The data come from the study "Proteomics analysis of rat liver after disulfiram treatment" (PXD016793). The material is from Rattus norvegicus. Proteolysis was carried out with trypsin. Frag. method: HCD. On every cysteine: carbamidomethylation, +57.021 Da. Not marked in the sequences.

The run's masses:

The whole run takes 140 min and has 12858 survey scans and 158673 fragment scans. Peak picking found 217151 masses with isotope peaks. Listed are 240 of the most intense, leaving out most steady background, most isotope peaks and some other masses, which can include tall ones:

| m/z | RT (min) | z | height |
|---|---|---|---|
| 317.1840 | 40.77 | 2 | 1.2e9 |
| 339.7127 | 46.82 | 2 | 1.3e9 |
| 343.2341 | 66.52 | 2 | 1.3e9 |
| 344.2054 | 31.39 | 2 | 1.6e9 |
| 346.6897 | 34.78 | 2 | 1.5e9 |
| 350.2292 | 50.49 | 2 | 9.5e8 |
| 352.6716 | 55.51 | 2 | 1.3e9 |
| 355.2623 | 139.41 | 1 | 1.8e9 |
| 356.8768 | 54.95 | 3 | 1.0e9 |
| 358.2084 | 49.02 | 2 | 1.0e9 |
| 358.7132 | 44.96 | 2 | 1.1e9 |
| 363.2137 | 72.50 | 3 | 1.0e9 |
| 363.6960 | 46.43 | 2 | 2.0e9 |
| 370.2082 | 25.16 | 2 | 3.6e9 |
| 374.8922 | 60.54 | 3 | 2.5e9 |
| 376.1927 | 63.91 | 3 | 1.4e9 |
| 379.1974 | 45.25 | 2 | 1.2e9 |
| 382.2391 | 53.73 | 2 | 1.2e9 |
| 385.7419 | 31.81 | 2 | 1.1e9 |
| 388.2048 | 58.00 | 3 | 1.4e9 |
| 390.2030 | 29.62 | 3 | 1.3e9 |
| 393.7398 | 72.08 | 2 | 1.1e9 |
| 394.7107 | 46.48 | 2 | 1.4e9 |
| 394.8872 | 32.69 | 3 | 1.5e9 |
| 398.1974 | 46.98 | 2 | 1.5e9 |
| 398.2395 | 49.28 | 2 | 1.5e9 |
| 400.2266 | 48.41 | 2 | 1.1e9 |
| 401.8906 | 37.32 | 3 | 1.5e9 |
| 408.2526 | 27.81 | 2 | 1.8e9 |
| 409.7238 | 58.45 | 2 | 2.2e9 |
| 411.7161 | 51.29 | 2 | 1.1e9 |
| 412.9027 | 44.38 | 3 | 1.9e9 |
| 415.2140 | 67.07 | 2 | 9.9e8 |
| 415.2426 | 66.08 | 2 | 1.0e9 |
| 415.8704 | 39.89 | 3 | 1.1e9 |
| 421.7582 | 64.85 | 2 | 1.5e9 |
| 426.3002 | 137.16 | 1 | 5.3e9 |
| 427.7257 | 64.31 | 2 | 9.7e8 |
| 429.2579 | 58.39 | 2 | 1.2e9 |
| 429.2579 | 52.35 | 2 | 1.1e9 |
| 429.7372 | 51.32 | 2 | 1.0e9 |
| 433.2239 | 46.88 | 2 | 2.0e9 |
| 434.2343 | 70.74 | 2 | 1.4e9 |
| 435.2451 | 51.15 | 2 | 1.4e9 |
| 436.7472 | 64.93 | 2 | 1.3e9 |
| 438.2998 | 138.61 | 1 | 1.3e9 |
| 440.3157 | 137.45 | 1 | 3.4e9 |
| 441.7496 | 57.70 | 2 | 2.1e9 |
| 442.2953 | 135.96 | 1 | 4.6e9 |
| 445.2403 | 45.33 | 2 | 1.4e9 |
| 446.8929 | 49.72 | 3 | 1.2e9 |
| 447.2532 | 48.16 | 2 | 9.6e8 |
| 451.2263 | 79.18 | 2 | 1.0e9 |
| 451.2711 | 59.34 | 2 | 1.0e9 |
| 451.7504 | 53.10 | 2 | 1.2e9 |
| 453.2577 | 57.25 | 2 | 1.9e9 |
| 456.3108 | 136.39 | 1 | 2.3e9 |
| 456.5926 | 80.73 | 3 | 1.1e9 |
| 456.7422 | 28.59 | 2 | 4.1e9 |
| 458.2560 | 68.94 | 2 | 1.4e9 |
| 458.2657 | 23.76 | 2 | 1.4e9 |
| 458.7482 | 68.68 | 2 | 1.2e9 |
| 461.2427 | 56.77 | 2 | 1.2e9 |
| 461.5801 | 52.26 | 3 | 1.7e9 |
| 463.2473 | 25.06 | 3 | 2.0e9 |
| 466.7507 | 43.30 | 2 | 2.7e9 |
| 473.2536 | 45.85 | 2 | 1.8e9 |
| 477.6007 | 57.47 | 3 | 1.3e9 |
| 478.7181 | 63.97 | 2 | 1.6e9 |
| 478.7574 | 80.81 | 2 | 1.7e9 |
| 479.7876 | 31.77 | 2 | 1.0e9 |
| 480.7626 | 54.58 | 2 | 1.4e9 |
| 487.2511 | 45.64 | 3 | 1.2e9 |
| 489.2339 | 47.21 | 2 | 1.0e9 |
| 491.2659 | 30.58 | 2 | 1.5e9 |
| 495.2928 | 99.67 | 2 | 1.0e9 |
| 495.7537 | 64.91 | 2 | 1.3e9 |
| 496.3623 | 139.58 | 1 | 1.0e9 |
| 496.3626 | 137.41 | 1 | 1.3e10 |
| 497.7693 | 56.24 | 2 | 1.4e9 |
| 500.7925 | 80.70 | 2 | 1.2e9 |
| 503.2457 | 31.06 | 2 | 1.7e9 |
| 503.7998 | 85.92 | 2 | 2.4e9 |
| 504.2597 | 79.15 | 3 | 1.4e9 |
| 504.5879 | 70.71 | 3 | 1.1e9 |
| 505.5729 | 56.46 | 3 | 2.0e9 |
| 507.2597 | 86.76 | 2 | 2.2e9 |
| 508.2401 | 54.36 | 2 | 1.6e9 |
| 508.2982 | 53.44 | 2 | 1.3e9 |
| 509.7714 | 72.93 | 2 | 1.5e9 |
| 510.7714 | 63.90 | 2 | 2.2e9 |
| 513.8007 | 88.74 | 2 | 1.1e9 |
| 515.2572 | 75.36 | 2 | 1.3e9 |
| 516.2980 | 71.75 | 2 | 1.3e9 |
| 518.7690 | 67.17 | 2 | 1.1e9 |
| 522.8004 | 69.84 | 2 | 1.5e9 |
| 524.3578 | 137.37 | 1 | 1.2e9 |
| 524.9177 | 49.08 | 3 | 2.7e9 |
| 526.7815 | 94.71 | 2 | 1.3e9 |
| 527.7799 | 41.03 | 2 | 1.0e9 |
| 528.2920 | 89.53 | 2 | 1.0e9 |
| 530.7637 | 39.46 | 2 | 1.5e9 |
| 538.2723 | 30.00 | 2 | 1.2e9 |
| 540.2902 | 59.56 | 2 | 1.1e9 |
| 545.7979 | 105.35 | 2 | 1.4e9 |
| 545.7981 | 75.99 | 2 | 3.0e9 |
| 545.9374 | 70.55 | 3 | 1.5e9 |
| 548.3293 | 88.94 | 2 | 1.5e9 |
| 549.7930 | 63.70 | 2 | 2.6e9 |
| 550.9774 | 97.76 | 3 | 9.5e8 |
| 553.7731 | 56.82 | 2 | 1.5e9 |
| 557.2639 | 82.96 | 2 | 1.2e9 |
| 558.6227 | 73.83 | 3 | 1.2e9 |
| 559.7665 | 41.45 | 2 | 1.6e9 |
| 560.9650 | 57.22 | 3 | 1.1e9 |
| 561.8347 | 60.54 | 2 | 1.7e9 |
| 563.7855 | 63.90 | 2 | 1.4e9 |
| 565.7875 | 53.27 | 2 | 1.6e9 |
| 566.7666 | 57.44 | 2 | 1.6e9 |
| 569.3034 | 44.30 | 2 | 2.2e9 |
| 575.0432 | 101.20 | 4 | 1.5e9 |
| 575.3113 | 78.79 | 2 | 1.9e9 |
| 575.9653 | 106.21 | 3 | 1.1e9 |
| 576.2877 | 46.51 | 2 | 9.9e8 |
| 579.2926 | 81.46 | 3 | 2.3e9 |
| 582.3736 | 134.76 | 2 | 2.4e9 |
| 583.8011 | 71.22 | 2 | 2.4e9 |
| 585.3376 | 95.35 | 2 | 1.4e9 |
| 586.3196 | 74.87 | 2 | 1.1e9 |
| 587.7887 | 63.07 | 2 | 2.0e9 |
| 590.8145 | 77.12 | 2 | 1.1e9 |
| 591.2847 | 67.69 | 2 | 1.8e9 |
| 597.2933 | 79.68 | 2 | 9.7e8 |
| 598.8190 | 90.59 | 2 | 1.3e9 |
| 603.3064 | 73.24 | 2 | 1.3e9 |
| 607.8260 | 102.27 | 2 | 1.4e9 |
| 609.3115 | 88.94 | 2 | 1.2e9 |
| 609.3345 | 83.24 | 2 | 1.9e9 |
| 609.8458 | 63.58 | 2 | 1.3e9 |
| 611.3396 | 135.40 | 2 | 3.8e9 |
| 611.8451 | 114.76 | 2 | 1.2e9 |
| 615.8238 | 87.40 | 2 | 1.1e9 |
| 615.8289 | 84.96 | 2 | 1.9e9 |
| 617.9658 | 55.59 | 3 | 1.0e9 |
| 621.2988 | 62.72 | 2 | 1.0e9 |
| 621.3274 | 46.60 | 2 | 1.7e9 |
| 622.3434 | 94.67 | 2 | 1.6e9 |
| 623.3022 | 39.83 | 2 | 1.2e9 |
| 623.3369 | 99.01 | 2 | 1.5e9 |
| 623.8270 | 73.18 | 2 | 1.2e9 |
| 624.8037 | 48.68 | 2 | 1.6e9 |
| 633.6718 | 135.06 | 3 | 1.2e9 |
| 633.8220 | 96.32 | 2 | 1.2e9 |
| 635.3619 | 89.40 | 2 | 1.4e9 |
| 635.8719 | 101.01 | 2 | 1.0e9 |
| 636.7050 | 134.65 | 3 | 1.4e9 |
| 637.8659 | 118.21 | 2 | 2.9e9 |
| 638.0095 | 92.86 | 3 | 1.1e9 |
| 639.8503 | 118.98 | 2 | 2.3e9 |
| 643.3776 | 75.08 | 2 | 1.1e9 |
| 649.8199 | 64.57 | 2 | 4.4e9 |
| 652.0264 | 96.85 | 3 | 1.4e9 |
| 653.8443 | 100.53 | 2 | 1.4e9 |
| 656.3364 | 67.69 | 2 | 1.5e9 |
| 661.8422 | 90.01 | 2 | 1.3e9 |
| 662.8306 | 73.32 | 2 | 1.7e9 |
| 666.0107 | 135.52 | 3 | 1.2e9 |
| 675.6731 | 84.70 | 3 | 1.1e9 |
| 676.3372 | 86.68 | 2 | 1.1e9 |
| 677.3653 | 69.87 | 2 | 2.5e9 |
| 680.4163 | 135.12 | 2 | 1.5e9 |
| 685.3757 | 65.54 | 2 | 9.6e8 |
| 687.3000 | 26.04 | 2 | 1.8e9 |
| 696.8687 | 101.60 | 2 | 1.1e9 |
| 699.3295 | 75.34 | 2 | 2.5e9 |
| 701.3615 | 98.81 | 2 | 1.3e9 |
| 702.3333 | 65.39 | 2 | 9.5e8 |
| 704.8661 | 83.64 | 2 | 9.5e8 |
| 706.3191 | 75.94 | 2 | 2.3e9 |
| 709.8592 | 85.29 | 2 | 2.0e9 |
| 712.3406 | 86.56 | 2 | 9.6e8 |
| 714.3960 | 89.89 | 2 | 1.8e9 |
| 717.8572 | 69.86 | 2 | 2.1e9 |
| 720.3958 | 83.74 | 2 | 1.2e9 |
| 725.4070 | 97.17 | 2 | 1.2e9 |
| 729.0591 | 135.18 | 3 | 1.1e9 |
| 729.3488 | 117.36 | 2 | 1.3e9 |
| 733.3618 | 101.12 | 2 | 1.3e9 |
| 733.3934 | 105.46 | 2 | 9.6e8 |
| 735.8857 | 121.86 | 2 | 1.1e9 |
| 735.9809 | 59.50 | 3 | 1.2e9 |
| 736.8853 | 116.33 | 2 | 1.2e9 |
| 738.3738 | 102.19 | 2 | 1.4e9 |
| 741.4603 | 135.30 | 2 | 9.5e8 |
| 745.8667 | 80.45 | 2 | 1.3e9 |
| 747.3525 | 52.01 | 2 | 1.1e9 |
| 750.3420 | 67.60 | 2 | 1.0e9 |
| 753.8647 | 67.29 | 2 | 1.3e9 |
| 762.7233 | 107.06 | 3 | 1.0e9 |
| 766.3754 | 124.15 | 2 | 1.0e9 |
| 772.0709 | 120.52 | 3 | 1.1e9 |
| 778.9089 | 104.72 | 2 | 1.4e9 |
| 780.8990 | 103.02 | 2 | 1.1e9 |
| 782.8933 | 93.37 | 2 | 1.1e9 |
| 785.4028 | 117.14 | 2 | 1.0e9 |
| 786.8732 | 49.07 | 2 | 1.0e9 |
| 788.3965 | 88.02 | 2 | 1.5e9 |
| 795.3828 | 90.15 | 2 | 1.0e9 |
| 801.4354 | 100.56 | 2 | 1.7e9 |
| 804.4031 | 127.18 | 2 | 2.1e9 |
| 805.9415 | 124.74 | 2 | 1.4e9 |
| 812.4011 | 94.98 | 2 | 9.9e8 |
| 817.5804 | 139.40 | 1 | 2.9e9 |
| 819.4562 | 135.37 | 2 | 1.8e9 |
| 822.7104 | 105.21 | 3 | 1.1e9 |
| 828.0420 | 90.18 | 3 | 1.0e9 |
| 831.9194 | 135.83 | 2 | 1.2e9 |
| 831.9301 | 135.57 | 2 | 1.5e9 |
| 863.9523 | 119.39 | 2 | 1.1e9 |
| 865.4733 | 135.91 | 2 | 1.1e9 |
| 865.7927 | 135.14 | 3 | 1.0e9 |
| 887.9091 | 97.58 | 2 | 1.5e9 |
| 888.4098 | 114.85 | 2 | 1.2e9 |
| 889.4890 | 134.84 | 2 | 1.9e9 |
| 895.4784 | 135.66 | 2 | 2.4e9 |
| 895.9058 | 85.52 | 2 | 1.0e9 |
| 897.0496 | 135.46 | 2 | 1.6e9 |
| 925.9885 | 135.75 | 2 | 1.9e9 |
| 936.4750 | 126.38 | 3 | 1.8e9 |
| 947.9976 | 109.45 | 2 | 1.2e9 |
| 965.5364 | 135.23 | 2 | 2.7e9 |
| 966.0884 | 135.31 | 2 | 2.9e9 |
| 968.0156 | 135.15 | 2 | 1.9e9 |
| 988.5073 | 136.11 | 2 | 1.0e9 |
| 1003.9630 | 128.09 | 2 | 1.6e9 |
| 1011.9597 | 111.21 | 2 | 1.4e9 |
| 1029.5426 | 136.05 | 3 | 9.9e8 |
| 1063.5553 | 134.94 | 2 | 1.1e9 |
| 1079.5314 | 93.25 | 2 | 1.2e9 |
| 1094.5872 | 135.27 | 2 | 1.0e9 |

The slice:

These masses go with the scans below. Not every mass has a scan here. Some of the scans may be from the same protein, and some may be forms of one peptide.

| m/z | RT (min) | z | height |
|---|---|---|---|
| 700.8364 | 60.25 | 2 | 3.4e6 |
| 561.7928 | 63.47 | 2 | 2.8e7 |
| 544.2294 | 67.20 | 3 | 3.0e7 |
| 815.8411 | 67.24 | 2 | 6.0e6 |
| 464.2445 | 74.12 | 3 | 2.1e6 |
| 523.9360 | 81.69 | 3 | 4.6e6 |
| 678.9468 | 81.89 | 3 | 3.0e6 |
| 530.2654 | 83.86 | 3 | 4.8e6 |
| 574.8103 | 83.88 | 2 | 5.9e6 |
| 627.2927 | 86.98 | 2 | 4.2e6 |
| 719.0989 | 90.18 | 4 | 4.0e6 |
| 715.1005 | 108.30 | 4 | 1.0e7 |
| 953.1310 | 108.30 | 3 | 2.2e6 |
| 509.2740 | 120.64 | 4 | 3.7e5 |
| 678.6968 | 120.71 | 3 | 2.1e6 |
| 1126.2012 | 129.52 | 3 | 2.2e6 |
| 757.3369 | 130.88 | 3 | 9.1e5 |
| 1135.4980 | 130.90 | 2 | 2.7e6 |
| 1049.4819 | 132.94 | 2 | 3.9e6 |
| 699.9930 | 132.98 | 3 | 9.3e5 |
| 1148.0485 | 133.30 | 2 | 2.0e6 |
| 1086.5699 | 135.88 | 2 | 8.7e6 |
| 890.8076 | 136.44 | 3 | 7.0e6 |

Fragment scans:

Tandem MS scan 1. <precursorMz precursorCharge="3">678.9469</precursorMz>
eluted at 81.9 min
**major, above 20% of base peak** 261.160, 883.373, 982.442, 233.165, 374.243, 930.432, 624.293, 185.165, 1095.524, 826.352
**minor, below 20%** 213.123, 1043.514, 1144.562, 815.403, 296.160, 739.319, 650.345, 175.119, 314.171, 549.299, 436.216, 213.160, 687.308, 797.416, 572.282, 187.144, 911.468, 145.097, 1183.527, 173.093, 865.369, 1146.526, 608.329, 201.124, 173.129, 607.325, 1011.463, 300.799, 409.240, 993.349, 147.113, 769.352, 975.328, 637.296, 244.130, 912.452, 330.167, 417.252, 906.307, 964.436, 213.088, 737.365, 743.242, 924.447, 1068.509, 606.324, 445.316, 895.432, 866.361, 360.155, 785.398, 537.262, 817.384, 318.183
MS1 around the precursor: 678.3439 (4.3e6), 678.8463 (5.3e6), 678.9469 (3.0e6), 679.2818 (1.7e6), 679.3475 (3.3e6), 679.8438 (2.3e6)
Marked peaks: y1+ (175.119), y4+ (436.216), y5+ (549.299), y6+ (650.345), y7+ (797.416), y8+ (911.468), b8+ (743.242), b9+ (906.307), b10-H2O+ (975.328)
Possible identities: {"GGHM[+15.9949]DDGGYSMNFTLSSSR": "near certain, 99%"}
Source protein: RNA-binding motif protein, X chromosome (Rbmx, Q4V898)

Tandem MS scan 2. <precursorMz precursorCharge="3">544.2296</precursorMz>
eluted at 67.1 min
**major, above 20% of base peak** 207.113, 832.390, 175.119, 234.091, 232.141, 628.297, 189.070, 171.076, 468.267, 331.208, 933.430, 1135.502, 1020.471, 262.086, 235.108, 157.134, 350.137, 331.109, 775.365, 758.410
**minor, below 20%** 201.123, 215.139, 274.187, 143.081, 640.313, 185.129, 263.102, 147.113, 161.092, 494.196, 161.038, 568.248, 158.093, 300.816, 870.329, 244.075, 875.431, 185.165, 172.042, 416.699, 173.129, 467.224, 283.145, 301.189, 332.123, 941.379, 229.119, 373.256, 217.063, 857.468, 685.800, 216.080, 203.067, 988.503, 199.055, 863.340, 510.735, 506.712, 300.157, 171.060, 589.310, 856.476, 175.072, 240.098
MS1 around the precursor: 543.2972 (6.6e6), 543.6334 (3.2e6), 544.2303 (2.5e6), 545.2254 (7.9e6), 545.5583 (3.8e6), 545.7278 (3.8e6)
Marked peaks: y1+ (175.119), y2+ (232.141), y3+ (331.208), y4+ (468.267), y5+ (628.297), y6+ (775.365), y7+ (832.390), y7++ (416.699), y8+ (933.430), y8++ (467.224), y9+ (1020.471), y9++ (510.735), y10+ (1135.502), y10++ (568.248), b2+ (262.086), y1-NH3+ (158.093), b2-H2O+ (244.075), b3-H2O+ (331.109), a2+ (234.091), int(DS-CO) (175.072), int(DS) (203.067), int(SF-CO) (207.113), int(SF) (235.108), int(FD) (263.102), int(SFD-H2O) (332.123), int(SFD) (350.137)
Possible identities: {"CTSFDSTGFCHVGR": "near certain, 99%"}
Source protein: Urinary protein 2 (P81828)

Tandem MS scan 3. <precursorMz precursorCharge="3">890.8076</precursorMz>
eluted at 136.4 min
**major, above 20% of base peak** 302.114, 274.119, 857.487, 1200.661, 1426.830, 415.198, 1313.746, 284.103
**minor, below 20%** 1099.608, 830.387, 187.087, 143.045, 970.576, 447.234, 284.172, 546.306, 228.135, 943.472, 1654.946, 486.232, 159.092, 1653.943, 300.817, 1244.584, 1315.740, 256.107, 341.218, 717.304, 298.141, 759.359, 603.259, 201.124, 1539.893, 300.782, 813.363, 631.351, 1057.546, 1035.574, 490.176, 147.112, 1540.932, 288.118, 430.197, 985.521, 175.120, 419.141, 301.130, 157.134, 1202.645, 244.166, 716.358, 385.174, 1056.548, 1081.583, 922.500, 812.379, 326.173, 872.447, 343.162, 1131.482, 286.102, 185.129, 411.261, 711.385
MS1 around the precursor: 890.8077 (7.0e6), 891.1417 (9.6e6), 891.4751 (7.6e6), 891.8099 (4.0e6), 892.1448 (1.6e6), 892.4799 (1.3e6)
Marked peaks: y1+ (147.112), y2+ (284.172), y3+ (447.234), y4+ (546.306), y7+ (857.487), y8+ (970.576), y9+ (1099.608), y10+ (1200.661), y11+ (1313.746), y12+ (1426.830), y13+ (1539.893), y14+ (1653.943), y18++ (1035.574), b2+ (302.114), b3+ (415.198), b4+ (486.232), b10+ (1131.482), b11+ (1244.584), y9-H2O+ (1081.583), b2-H2O+ (284.103), a2+ (274.119), int(LA-CO) (157.134), int(LA) (185.129), int(IN) (228.135), int(ADT) (288.118), int(YH) (301.130), int(INI) (341.218), int(DIN) (343.162), int(PTLV) (411.261), int(DTSD) (419.141), int(PTLVYH) (711.385), W immonium (159.092), y14+ 13C (1654.946)
Possible identities: {"DWLADTSDINILLTEIPTLVYHK": "near certain, 99%"}
Source protein: Lysosomal acid lipase/cholesteryl ester hydrolase (Lipa, Q64194)

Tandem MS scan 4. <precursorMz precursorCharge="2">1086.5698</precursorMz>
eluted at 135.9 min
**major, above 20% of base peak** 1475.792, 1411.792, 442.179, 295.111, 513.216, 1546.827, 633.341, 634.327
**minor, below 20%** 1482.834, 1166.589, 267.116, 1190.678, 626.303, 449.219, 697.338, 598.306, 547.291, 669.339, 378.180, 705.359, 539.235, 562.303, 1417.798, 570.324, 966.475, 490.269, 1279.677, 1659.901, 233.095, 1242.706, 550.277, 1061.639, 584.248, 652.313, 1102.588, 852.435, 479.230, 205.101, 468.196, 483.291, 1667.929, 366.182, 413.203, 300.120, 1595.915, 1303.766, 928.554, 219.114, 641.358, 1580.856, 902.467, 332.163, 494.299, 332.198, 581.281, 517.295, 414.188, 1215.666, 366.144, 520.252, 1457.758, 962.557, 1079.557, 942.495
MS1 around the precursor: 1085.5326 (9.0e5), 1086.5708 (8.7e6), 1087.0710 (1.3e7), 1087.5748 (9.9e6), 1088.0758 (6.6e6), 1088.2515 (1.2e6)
Marked peaks: y4+ (490.269), y5+ (547.291), y6+ (634.327), y7+ (705.359), y8+ (852.435), y9+ (966.475), y10+ (1079.557), y11+ (1166.589), y12+ (1279.677), y14+ (1475.792), y15+ (1546.827), y16+ (1659.901), b2+ (295.111), b3+ (442.179), b4+ (513.216), b5+ (626.303), b6+ (697.338), y5-CH4SO+ (483.291), y6-CH4SO+ (570.324), y7-CH4SO+ (641.358), y11-CH4SO+ (1102.588), y12-CH4SO+ (1215.666), y14-CH4SO+ (1411.792), y15-CH4SO+ (1482.834), y16-CH4SO+ (1595.915), b3-CH4SO+ (378.180), b4-CH4SO+ (449.219), b5-CH4SO+ (562.303), b6-CH4SO+ (633.341), a2+ (267.116), a3+ (414.188), a5+ (598.306), a6+ (669.339), int(FA) (219.114), int(FAL) (332.198), int(FFA) (366.182)
Possible identities: {"M[+15.9949]FFALAPVLSLNFASGPM[+15.9949]VK": "near certain, 99%"}
Source protein: Lysosomal acid lipase/cholesteryl ester hydrolase (Lipa, Q64194)

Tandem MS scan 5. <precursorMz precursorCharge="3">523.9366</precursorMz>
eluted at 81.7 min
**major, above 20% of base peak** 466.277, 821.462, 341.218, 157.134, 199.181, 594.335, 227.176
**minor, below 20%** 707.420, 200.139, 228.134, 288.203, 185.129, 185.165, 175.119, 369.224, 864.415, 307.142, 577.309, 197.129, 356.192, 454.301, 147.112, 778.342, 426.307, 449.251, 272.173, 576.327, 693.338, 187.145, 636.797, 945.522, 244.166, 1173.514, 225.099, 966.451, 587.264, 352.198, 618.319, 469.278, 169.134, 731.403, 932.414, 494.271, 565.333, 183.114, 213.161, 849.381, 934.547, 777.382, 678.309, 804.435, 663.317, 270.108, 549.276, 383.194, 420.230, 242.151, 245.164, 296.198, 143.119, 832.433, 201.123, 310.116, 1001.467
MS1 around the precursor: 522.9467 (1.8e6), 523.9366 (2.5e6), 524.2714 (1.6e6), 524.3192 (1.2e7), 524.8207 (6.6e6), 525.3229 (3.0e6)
Marked peaks: y1+ (175.119), y2+ (272.173), y3+ (369.224), y4+ (466.277), y3-NH3+ (352.198), y4-NH3+ (449.251), a2+ (143.119)
Possible identities: {"GLPPSM[+15.9949]ERGYPPPR": "toss-up, 45%"}
Source protein: RNA-binding motif protein, X chromosome (Rbmx, Q4V898) (or a close relative), if the peptide is right

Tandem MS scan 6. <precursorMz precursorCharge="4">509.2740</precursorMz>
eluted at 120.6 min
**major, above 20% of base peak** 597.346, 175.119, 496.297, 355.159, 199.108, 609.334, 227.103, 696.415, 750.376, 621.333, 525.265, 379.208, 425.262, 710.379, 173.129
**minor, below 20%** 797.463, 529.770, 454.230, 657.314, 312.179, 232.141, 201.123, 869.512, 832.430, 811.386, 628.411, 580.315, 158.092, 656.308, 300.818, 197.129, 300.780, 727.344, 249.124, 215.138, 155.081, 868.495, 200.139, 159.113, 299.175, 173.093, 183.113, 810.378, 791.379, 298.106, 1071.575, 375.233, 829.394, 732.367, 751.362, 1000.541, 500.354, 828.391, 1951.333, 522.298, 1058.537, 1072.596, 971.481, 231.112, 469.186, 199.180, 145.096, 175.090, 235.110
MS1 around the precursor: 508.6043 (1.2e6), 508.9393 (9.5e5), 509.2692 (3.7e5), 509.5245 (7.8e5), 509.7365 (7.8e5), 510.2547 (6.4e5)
Marked peaks: y1+ (175.119), y2+ (232.141), y3+ (379.208), y5+ (621.333), y6+ (750.376), b7+ (791.379), b10+ (1058.537), b10++ (529.770), y1-NH3+ (158.092), y6-H2O+ (732.367)
Possible identities: {"HSTQIHSPVAIIELEFGR": "very likely, 90%"}
Source protein: COMM domain-containing protein 1 (Commd1, A0ABK0LU39)

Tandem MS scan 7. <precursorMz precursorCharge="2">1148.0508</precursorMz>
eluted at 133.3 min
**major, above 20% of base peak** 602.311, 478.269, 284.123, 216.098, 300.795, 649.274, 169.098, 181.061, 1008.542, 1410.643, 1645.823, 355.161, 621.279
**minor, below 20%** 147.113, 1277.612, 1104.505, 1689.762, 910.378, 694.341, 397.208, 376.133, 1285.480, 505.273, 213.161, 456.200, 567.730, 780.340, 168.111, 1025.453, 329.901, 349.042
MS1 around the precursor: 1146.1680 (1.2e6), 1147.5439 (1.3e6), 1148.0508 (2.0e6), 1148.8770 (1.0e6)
Marked peaks: no assignments
Possible identities: no confident match

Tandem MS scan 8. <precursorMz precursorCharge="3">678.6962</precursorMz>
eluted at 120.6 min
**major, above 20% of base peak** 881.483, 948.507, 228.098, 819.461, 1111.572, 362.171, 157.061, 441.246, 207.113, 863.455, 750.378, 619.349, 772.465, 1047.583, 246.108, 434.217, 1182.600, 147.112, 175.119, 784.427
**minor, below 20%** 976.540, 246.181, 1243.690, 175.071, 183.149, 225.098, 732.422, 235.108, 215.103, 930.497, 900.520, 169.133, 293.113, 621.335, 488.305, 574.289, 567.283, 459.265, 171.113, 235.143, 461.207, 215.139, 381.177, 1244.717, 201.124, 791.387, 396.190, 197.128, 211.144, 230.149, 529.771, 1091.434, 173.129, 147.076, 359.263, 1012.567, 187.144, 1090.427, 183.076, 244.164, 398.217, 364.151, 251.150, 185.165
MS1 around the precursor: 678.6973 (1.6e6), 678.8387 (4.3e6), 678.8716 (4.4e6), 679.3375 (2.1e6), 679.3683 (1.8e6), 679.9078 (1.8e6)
The same neutral mass as scan 6, at another charge and at about the same time. Recurring here: scan 6's b7+, b10++, y1+, y5+ and y6+.
Marked peaks: y1+ (175.119), y5+ (621.335), y6+ (750.378), y7+ (863.455), y8+ (976.540), y9+ (1047.583), y11+ (1243.690), b2+ (225.098), b5+ (567.283), b7+ (791.387), b7++ (396.190), b10++ (529.771), b17++ (930.497)
Possible identities: {"HSTQIHSPVAIIELEFGR": "near certain, 99%"}
Source protein: COMM domain-containing protein 1 (Commd1, A0ABK0LU39)

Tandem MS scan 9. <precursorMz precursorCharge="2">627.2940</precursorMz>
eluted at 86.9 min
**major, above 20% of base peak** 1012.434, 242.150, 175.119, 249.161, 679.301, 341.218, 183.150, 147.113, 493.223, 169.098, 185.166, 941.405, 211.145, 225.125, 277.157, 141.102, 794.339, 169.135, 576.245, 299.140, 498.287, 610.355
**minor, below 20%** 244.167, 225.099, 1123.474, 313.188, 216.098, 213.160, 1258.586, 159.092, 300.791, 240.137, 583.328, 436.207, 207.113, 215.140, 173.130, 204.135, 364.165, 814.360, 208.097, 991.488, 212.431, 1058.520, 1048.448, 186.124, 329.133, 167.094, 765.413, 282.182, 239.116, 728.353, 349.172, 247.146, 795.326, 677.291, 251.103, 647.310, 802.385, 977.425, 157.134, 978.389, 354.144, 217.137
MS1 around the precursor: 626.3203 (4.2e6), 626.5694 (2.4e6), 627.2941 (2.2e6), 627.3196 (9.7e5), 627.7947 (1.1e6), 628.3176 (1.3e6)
Marked peaks: y1+ (147.113), y3+ (349.172), y4+ (436.207), y5+ (493.223), y6+ (679.301), y7+ (794.339), y8+ (941.405), y9+ (1012.434), b2+ (242.150), b3+ (313.188), y10-NH3+ (1123.474), b2-NH3+ (225.125), W immonium (159.092)
Possible identities: {"LQAFDWGSSDK": "near certain, 99%"}
Source protein: Lysosomal acid lipase/cholesteryl ester hydrolase (Lipa, Q64194)

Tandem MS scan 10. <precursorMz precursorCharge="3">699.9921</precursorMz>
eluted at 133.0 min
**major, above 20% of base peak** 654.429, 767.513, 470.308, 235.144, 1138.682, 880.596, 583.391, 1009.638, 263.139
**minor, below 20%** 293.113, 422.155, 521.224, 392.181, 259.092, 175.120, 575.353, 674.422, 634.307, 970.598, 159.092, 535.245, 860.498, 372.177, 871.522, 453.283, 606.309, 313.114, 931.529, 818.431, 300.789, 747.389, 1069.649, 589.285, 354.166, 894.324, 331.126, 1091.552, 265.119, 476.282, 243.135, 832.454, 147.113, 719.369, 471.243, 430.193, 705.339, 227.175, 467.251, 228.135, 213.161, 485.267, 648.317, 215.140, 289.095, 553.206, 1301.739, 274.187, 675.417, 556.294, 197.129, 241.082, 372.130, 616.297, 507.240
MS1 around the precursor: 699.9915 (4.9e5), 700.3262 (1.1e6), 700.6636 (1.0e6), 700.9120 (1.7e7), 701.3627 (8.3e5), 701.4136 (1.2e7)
Marked peaks: y1+ (175.120), y4+ (476.282), y5+ (575.353), y6+ (674.422), y7+ (860.498), y8+ (931.529), y9+ (1091.552), b2+ (289.095), b4+ (553.206), b7+ (894.324), b3-H2O+ (372.130), W immonium (159.092)
Possible identities: {"CQTYPDEICAWVVVTTR": "very likely, 90%"}
Source protein: Urinary protein 2 (P81828)
Looks chimeric with: VYEELLAIPVVR [z=2] - b2+ (263.139), y2+ (274.187), b3+ (392.181), y4+ (470.308), b4+ (521.224), y5+ (583.391), b5+ (634.307), y6+ (654.429), b6+ (747.389), y7+ (767.513), b7+ (818.431), y8+ (880.596), y9+ (1009.638), y10+ (1138.682), y11+ (1301.739)

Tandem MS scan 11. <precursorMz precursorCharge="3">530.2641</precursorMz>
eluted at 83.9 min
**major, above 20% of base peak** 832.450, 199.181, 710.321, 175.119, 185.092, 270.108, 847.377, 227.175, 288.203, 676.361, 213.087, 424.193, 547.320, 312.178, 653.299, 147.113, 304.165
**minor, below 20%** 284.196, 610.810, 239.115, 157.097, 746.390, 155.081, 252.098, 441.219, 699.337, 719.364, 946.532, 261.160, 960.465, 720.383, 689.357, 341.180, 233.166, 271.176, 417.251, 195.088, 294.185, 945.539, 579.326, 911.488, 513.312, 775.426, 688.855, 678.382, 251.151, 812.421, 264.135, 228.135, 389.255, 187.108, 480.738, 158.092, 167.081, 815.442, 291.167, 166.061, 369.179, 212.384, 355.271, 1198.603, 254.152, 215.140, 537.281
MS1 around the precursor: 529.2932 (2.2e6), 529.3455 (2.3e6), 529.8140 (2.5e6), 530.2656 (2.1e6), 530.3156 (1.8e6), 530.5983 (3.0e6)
Marked peaks: y1+ (175.119), y2+ (312.178), y3+ (441.219), y5+ (653.299), y6+ (710.321), y7+ (847.377), y7++ (424.193), y8+ (960.465), y8++ (480.738), y9++ (537.281), y10++ (610.810), y12++ (688.855), b2+ (213.087), b3+ (270.108), b4+ (369.179), y1-NH3+ (158.092), b3-H2O+ (252.098), a2+ (185.092), a4+ (341.180), int(PGV) (254.152), int(GVF) (304.165), int(GVFL) (417.251), y12++ 13C (689.357)
Possible identities: {"DPGVFLIHGPDEHR": "very likely, 90%"}
Source protein: alpha-1,2-Mannosidase (Man1a2, D3ZR49)

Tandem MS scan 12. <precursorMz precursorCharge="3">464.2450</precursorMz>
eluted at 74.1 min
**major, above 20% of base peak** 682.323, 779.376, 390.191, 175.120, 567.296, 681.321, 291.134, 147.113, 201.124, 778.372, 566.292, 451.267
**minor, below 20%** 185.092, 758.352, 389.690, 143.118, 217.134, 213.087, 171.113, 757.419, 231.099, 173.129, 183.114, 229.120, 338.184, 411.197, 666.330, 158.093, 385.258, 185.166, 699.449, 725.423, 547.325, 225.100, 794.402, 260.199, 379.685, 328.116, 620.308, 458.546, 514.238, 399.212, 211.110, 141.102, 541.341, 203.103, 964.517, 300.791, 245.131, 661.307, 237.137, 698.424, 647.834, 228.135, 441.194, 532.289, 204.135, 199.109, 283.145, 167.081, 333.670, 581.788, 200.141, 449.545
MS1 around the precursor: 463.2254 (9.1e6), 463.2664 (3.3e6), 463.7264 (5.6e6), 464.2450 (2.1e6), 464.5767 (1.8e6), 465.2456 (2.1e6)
Marked peaks: y1+ (175.120), y3+ (399.212), y4+ (514.238), y5+ (661.307), y6++ (379.685), y1-NH3+ (158.093)
Possible identities: {"YKDILPFDHSR": "toss-up, 60%"}
Source protein: Tyrosine-protein phosphatase non-receptor type 12 (Ptpn12, A6K5C4), if the peptide is right
Looks chimeric with: FPDDLYR [z=2] - b2+ (245.131), y2+ (338.184), y3+ (451.267), y4+ (566.292), y5+ (681.321), y6+ (778.372)

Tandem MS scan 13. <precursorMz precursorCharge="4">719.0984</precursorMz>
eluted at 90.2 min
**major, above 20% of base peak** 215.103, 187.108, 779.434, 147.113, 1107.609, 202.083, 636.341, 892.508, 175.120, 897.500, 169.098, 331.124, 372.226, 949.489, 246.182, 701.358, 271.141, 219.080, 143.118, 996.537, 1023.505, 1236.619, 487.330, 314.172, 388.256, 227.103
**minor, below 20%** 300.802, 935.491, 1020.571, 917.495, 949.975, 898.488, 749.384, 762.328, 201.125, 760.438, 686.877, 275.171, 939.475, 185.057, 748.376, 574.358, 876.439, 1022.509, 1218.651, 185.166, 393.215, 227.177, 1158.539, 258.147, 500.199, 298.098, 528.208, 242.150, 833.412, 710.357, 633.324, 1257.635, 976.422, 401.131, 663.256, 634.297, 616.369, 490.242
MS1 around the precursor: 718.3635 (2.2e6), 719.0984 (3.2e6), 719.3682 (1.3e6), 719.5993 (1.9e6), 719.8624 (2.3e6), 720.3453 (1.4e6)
Marked peaks: y1+ (147.113), y2+ (246.182), y5+ (574.358), y6+ (760.438), y7+ (897.500), y10+ (1257.635), y17++ (949.489), y17+++ (633.324), b2+ (215.103), b3+ (314.172), b8+ (976.422), a2+ (187.108)
Possible identities: {"VDVYTTHCPAGTSVQNM[+15.9949]VHWTQVVK": "very likely, 90%"}
Source protein: Lysosomal acid lipase/cholesteryl ester hydrolase (Lipa, Q64194)
Looks chimeric with: SNESQLYEVLQK [z=2] - b2+ (202.083), y2+ (275.171), b3+ (331.124), y3+ (388.256), y5+ (616.369), y6+ (779.434), y8+ (1020.571), y9+ (1107.609)

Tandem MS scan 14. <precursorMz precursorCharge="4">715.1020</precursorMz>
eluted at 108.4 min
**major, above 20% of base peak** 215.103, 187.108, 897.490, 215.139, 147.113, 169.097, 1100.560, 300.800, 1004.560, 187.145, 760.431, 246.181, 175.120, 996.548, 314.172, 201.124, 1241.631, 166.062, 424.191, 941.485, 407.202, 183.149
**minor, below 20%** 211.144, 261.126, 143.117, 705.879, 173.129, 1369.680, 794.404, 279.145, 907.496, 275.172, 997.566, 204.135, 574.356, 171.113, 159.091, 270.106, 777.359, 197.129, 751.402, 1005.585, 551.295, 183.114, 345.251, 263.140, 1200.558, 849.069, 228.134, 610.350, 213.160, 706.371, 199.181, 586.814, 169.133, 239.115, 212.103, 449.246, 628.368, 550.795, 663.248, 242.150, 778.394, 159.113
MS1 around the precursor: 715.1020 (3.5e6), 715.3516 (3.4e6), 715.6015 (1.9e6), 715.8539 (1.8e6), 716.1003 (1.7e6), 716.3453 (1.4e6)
Compared with scan 13, this peptide measures about 15.99 Da lighter. The peaks in common include scan 13's b2+, b3+, y1+, y2+, y5+, y6+ and y7+. Shifted by that mass, divided by the ion's charge: that scan's y10+ to 1241.631, y17++ to 941.485.
Marked peaks: y1+ (147.113), y2+ (246.181), y3+ (345.251), y3++ (173.129), y5+ (574.356), y6+ (760.431), y7+ (897.490), y7++ (449.246), y8+ (996.548), y10+ (1241.631), y11+ (1369.680), y13++ (778.394), y17++ (941.485), b2+ (215.103), b3+ (314.172), a2+ (187.108), W immonium (159.091)
Possible identities: {"VDVYTTHCPAGTSVQNMVHWTQVVK": "near certain, 99%"}
Source protein: Lysosomal acid lipase/cholesteryl ester hydrolase (Lipa, Q64194)

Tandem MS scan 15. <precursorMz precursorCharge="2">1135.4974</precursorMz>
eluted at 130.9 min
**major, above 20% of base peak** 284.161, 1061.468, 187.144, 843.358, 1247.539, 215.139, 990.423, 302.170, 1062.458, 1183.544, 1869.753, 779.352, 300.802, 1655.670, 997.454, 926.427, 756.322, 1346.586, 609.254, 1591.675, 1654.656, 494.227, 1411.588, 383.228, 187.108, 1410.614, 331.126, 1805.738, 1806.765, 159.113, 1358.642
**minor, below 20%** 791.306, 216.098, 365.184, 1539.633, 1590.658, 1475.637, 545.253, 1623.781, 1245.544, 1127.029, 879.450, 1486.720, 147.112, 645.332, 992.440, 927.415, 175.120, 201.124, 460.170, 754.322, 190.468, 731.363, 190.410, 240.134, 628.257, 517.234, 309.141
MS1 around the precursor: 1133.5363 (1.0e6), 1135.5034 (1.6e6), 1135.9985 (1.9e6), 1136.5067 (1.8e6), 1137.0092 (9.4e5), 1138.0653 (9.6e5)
Marked peaks: y1+ (147.112), y3+ (365.184), y4+ (494.227), y5+ (609.254), y6+ (756.322), y7+ (843.358), y8+ (990.423), y9+ (1061.468), y10+ (1247.539), y11+ (1410.614), y12+ (1539.633), y13+ (1654.656), y15+ (1869.753), b2+ (215.139), b3+ (302.170), b7+ (731.363), y2-NH3+ (201.124), y5-CH4SO+ (545.253), y7-CH4SO+ (779.352), y8-CH4SO+ (926.427), y10-CH4SO+ (1183.544), y12-CH4SO+ (1475.637), b3-H2O+ (284.161), b4-H2O+ (383.228), a2+ (187.144), int(SV-CO) (159.113), int(SV) (187.108), int(SQ) (216.098), int(SQD) (331.126), int(SQDE) (460.170), y13+ 13C (1655.670)
Possible identities: {"TLSVSQDEYWAFSFDEM[+15.9949]AK": "near certain, 99%"}
Source protein: Lysosomal acid lipase/cholesteryl ester hydrolase (Lipa, Q64194)

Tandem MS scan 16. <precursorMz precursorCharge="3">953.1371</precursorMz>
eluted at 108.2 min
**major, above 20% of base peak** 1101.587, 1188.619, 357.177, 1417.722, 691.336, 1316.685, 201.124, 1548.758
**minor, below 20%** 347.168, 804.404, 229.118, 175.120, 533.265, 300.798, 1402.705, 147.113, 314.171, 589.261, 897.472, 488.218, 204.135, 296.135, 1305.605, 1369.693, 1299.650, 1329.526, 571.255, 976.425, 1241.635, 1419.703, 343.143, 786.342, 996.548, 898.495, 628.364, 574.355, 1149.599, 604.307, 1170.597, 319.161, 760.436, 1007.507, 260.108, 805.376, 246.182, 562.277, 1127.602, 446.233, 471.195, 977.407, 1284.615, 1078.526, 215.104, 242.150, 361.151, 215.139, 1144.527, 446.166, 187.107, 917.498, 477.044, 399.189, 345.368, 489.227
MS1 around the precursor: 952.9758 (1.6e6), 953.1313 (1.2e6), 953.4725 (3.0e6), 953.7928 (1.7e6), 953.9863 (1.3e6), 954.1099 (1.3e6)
The same neutral mass as scan 14, at another charge and at about the same time. Shared peaks include that scan's b3+, y1+, y2+, y5+, y6+, y8+, y10+ and y11+.
Marked peaks: y1+ (147.113), y2+ (246.182), y5+ (574.355), y6+ (760.436), y8+ (996.548), y9+ (1127.602), y10+ (1241.635), y11+ (1369.693), b2+ (215.104), b3+ (314.171), b8+ (976.425), b10+ (1144.527), a2+ (187.107)
Possible identities: {"VDVYTTHCPAGTSVQNMVHWTQVVK": "very likely, 90%"}
Source protein: Lysosomal acid lipase/cholesteryl ester hydrolase (Lipa, Q64194)
Looks chimeric with: GTHMENAYDFYKPNLASEYPLVDGK [z=3] - y2+ (204.135), b3+ (296.135), y3+ (319.161), y6+ (628.364), y9+ (1007.507), b11+ (1329.526)

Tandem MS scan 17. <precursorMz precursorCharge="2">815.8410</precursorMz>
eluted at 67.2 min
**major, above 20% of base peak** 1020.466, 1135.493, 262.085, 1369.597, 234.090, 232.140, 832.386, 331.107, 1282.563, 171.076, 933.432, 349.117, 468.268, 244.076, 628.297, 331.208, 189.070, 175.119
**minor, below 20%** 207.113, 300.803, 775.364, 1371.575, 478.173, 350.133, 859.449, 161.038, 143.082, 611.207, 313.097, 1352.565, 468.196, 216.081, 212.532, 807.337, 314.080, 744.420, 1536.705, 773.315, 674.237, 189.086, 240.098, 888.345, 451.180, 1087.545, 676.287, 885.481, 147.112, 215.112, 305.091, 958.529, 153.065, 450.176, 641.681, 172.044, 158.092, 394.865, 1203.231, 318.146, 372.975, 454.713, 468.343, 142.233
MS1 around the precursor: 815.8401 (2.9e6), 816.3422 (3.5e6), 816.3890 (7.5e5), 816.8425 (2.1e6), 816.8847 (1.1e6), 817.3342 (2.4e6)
Same neutral mass as scan 2, in a different charge state and at about the same time. The peaks in common include that scan's y3+, y4+, y5+, y6+, y7+, y8+, y9+ and y10+.
Marked peaks: y1+ (175.119), y2+ (232.140), y3+ (331.208), y4+ (468.268), y5+ (628.297), y6+ (775.364), y7+ (832.386), y8+ (933.432), y9+ (1020.466), y10+ (1135.493), y11+ (1282.563), y12+ (1369.597), b2+ (262.085), b3+ (349.117), b5+ (611.207), y1-NH3+ (158.092), y2-NH3+ (215.112), y12-NH3+ (1352.565), b2-H2O+ (244.076), b3-H2O+ (331.107), b4-H2O+ (478.173), a2+ (234.090), int(TS-H2O) (171.076), int(TS) (189.086), int(SFD) (350.133), int(TSFD) (451.180)
Possible identities: {"CTSFDSTGFCHVGR": "near certain, 99%"}
Source protein: Urinary protein 2 (P81828)

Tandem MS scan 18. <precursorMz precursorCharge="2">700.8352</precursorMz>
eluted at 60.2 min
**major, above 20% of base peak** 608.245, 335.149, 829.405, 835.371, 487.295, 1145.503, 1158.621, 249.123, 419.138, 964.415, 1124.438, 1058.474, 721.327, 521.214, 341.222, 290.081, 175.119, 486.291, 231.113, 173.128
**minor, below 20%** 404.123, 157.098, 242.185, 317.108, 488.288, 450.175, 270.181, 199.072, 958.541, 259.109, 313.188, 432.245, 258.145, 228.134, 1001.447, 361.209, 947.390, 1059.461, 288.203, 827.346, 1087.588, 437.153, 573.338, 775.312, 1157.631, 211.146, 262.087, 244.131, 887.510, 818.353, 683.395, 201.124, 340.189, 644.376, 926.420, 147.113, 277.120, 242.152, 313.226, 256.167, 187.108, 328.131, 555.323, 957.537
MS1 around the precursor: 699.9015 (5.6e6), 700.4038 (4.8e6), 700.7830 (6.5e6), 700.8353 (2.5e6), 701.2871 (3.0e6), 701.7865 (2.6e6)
Marked peaks: y1+ (175.119), y2+ (288.203), y4+ (488.288), y7+ (829.405), y9+ (1001.447), y10+ (1058.474), y11+ (1145.503), b2+ (157.098), b3+ (256.167), y8-H2O+ (926.420)
Possible identities: {"VGVSGGDPEDAEIR": "near certain, 99%"}
Source protein: alpha-1,2-Mannosidase (Man1a2, D3ZR49)
Looks chimeric with: EFCENLSADCR [z=2] - b2+ (277.120), y2+ (335.149), y3+ (450.175), y4+ (521.214), y5+ (608.245), y6+ (721.327), y7+ (835.371), y8+ (964.415), y9+ (1124.438)

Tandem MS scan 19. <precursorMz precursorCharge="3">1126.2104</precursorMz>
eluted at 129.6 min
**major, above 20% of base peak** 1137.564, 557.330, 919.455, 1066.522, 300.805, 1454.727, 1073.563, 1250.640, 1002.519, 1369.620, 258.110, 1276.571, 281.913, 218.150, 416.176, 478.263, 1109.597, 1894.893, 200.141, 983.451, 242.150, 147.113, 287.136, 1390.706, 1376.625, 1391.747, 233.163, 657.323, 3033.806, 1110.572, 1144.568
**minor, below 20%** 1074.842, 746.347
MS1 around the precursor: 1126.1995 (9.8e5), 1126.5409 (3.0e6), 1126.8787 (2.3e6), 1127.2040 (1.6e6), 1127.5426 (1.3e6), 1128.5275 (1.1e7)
Marked peaks: y1+ (147.113), y2+ (218.150), y5+ (557.330), y8+ (919.455), y9+ (1066.522), y10+ (1137.564), y11+ (1250.640), y13+ (1454.727), b3+ (287.136), b4+ (416.176), b6+ (657.323), b8+ (983.451), b13++ (746.347), y2-H2O+ (200.141), y9-CH4SO+ (1002.519), y10-CH4SO+ (1073.563), int(QL) (242.150), int(QE) (258.110)
Possible identities: {"TGQEQLYYVGHSQGCTIGFIAFSQM[+15.9949]PELAK": "very likely, 90%"}
Source protein: a variant or close relative of Lysosomal acid lipase/cholesteryl ester hydrolase (Lipa, Q64194)

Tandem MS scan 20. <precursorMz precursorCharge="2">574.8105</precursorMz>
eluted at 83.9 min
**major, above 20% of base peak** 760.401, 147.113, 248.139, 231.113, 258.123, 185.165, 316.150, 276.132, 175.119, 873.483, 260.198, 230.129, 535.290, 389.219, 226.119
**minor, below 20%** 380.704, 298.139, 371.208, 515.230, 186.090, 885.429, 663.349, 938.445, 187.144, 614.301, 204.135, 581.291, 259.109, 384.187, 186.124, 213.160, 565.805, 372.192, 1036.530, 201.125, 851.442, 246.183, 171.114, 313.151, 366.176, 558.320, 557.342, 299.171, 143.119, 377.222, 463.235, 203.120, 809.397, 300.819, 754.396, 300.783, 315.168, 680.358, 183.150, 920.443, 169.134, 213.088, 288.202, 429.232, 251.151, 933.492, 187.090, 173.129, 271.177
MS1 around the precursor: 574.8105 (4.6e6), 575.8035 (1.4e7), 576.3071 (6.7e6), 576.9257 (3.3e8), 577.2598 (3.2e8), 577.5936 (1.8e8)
Marked peaks: y1+ (147.113), y2+ (246.183), y3+ (377.222), y5+ (535.290), y6+ (663.349), y7+ (760.401), y7++ (380.704), y8+ (873.483), b2+ (276.132), b3+ (389.219), b2-H2O+ (258.123), b2-NH3+ (259.109), b3-H2O+ (371.208), b3-NH3+ (372.192), b7-H2O+ (754.396), b8-H2O+ (885.429), a2+ (248.139), precursor-H2O++ (565.805), int(PQ) (226.119), int(PQS) (313.151), int(PQSA) (384.187), int(PQSAM) (515.230)
Possible identities: {"QFLPQSAMVK": "near certain, 99%"}
Source protein: Lysosomal acid lipase/cholesteryl ester hydrolase (Lipa, Q64194)

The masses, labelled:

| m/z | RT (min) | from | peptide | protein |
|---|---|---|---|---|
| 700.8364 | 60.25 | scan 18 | VGVSGGDPEDAEIR | Man1a2 |
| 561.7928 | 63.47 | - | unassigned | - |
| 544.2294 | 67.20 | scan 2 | CTSFDSTGFCHVGR | Urinary protein 2 (P81828) |
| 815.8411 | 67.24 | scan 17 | CTSFDSTGFCHVGR | Urinary protein 2 (P81828) |
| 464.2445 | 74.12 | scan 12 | YKDILPFDHSR (uncertain) | Ptpn12, if the peptide is right |
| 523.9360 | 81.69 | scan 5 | GLPPSM[+15.9949]ERGYPPPR (only a guess) | Rbmx (or a close relative), if the peptide is right |
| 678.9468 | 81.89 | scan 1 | GGHM[+15.9949]DDGGYSMNFTLSSSR | Rbmx |
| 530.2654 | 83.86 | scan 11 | DPGVFLIHGPDEHR | Man1a2 |
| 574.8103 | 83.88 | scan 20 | QFLPQSAMVK | Lipa |
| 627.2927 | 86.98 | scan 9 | LQAFDWGSSDK | Lipa |
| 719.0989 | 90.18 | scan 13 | VDVYTTHCPAGTSVQNM[+15.9949]VHWTQVVK | Lipa |
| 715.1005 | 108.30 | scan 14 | VDVYTTHCPAGTSVQNMVHWTQVVK | Lipa |
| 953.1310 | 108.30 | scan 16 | VDVYTTHCPAGTSVQNMVHWTQVVK | Lipa |
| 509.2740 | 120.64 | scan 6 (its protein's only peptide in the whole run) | HSTQIHSPVAIIELEFGR | Commd1 (rests on one peptide) |
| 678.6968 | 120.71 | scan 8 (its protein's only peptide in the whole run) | HSTQIHSPVAIIELEFGR | Commd1 (rests on one peptide) |
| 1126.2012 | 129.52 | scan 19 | TGQEQLYYVGHSQGCTIGFIAFSQM[+15.9949]PELAK | a variant or close relative of Lipa |
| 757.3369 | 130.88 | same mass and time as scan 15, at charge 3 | TLSVSQDEYWAFSFDEM[+15.9949]AK | Lipa |
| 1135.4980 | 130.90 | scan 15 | TLSVSQDEYWAFSFDEM[+15.9949]AK | Lipa |
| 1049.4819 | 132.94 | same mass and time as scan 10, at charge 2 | CQTYPDEICAWVVVTTR | Urinary protein 2 (P81828) |
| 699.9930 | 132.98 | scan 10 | CQTYPDEICAWVVVTTR | Urinary protein 2 (P81828) |
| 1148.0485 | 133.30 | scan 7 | unassigned | - |
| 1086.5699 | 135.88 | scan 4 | M[+15.9949]FFALAPVLSLNFASGPM[+15.9949]VK | Lipa |
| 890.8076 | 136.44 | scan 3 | DWLADTSDINILLTEIPTLVYHK | Lipa |

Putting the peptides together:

- Scans 2, 10 and 17: 2 peptides of Urinary protein 2 (P81828). These scans cover residues 27-40 and 43-59 of its 101 residues.
- Scans 3, 4, 9, 13, 14, 15, 16, 19 and 20: 7 peptides of Lysosomal acid lipase/cholesteryl ester hydrolase (Lipa, Q64194) or of its close relatives.
- Scans 11 and 18: 2 peptides of alpha-1,2-Mannosidase (Man1a2, D3ZR49). These scans cover residues 86-99 and 165-178 of its 641 residues.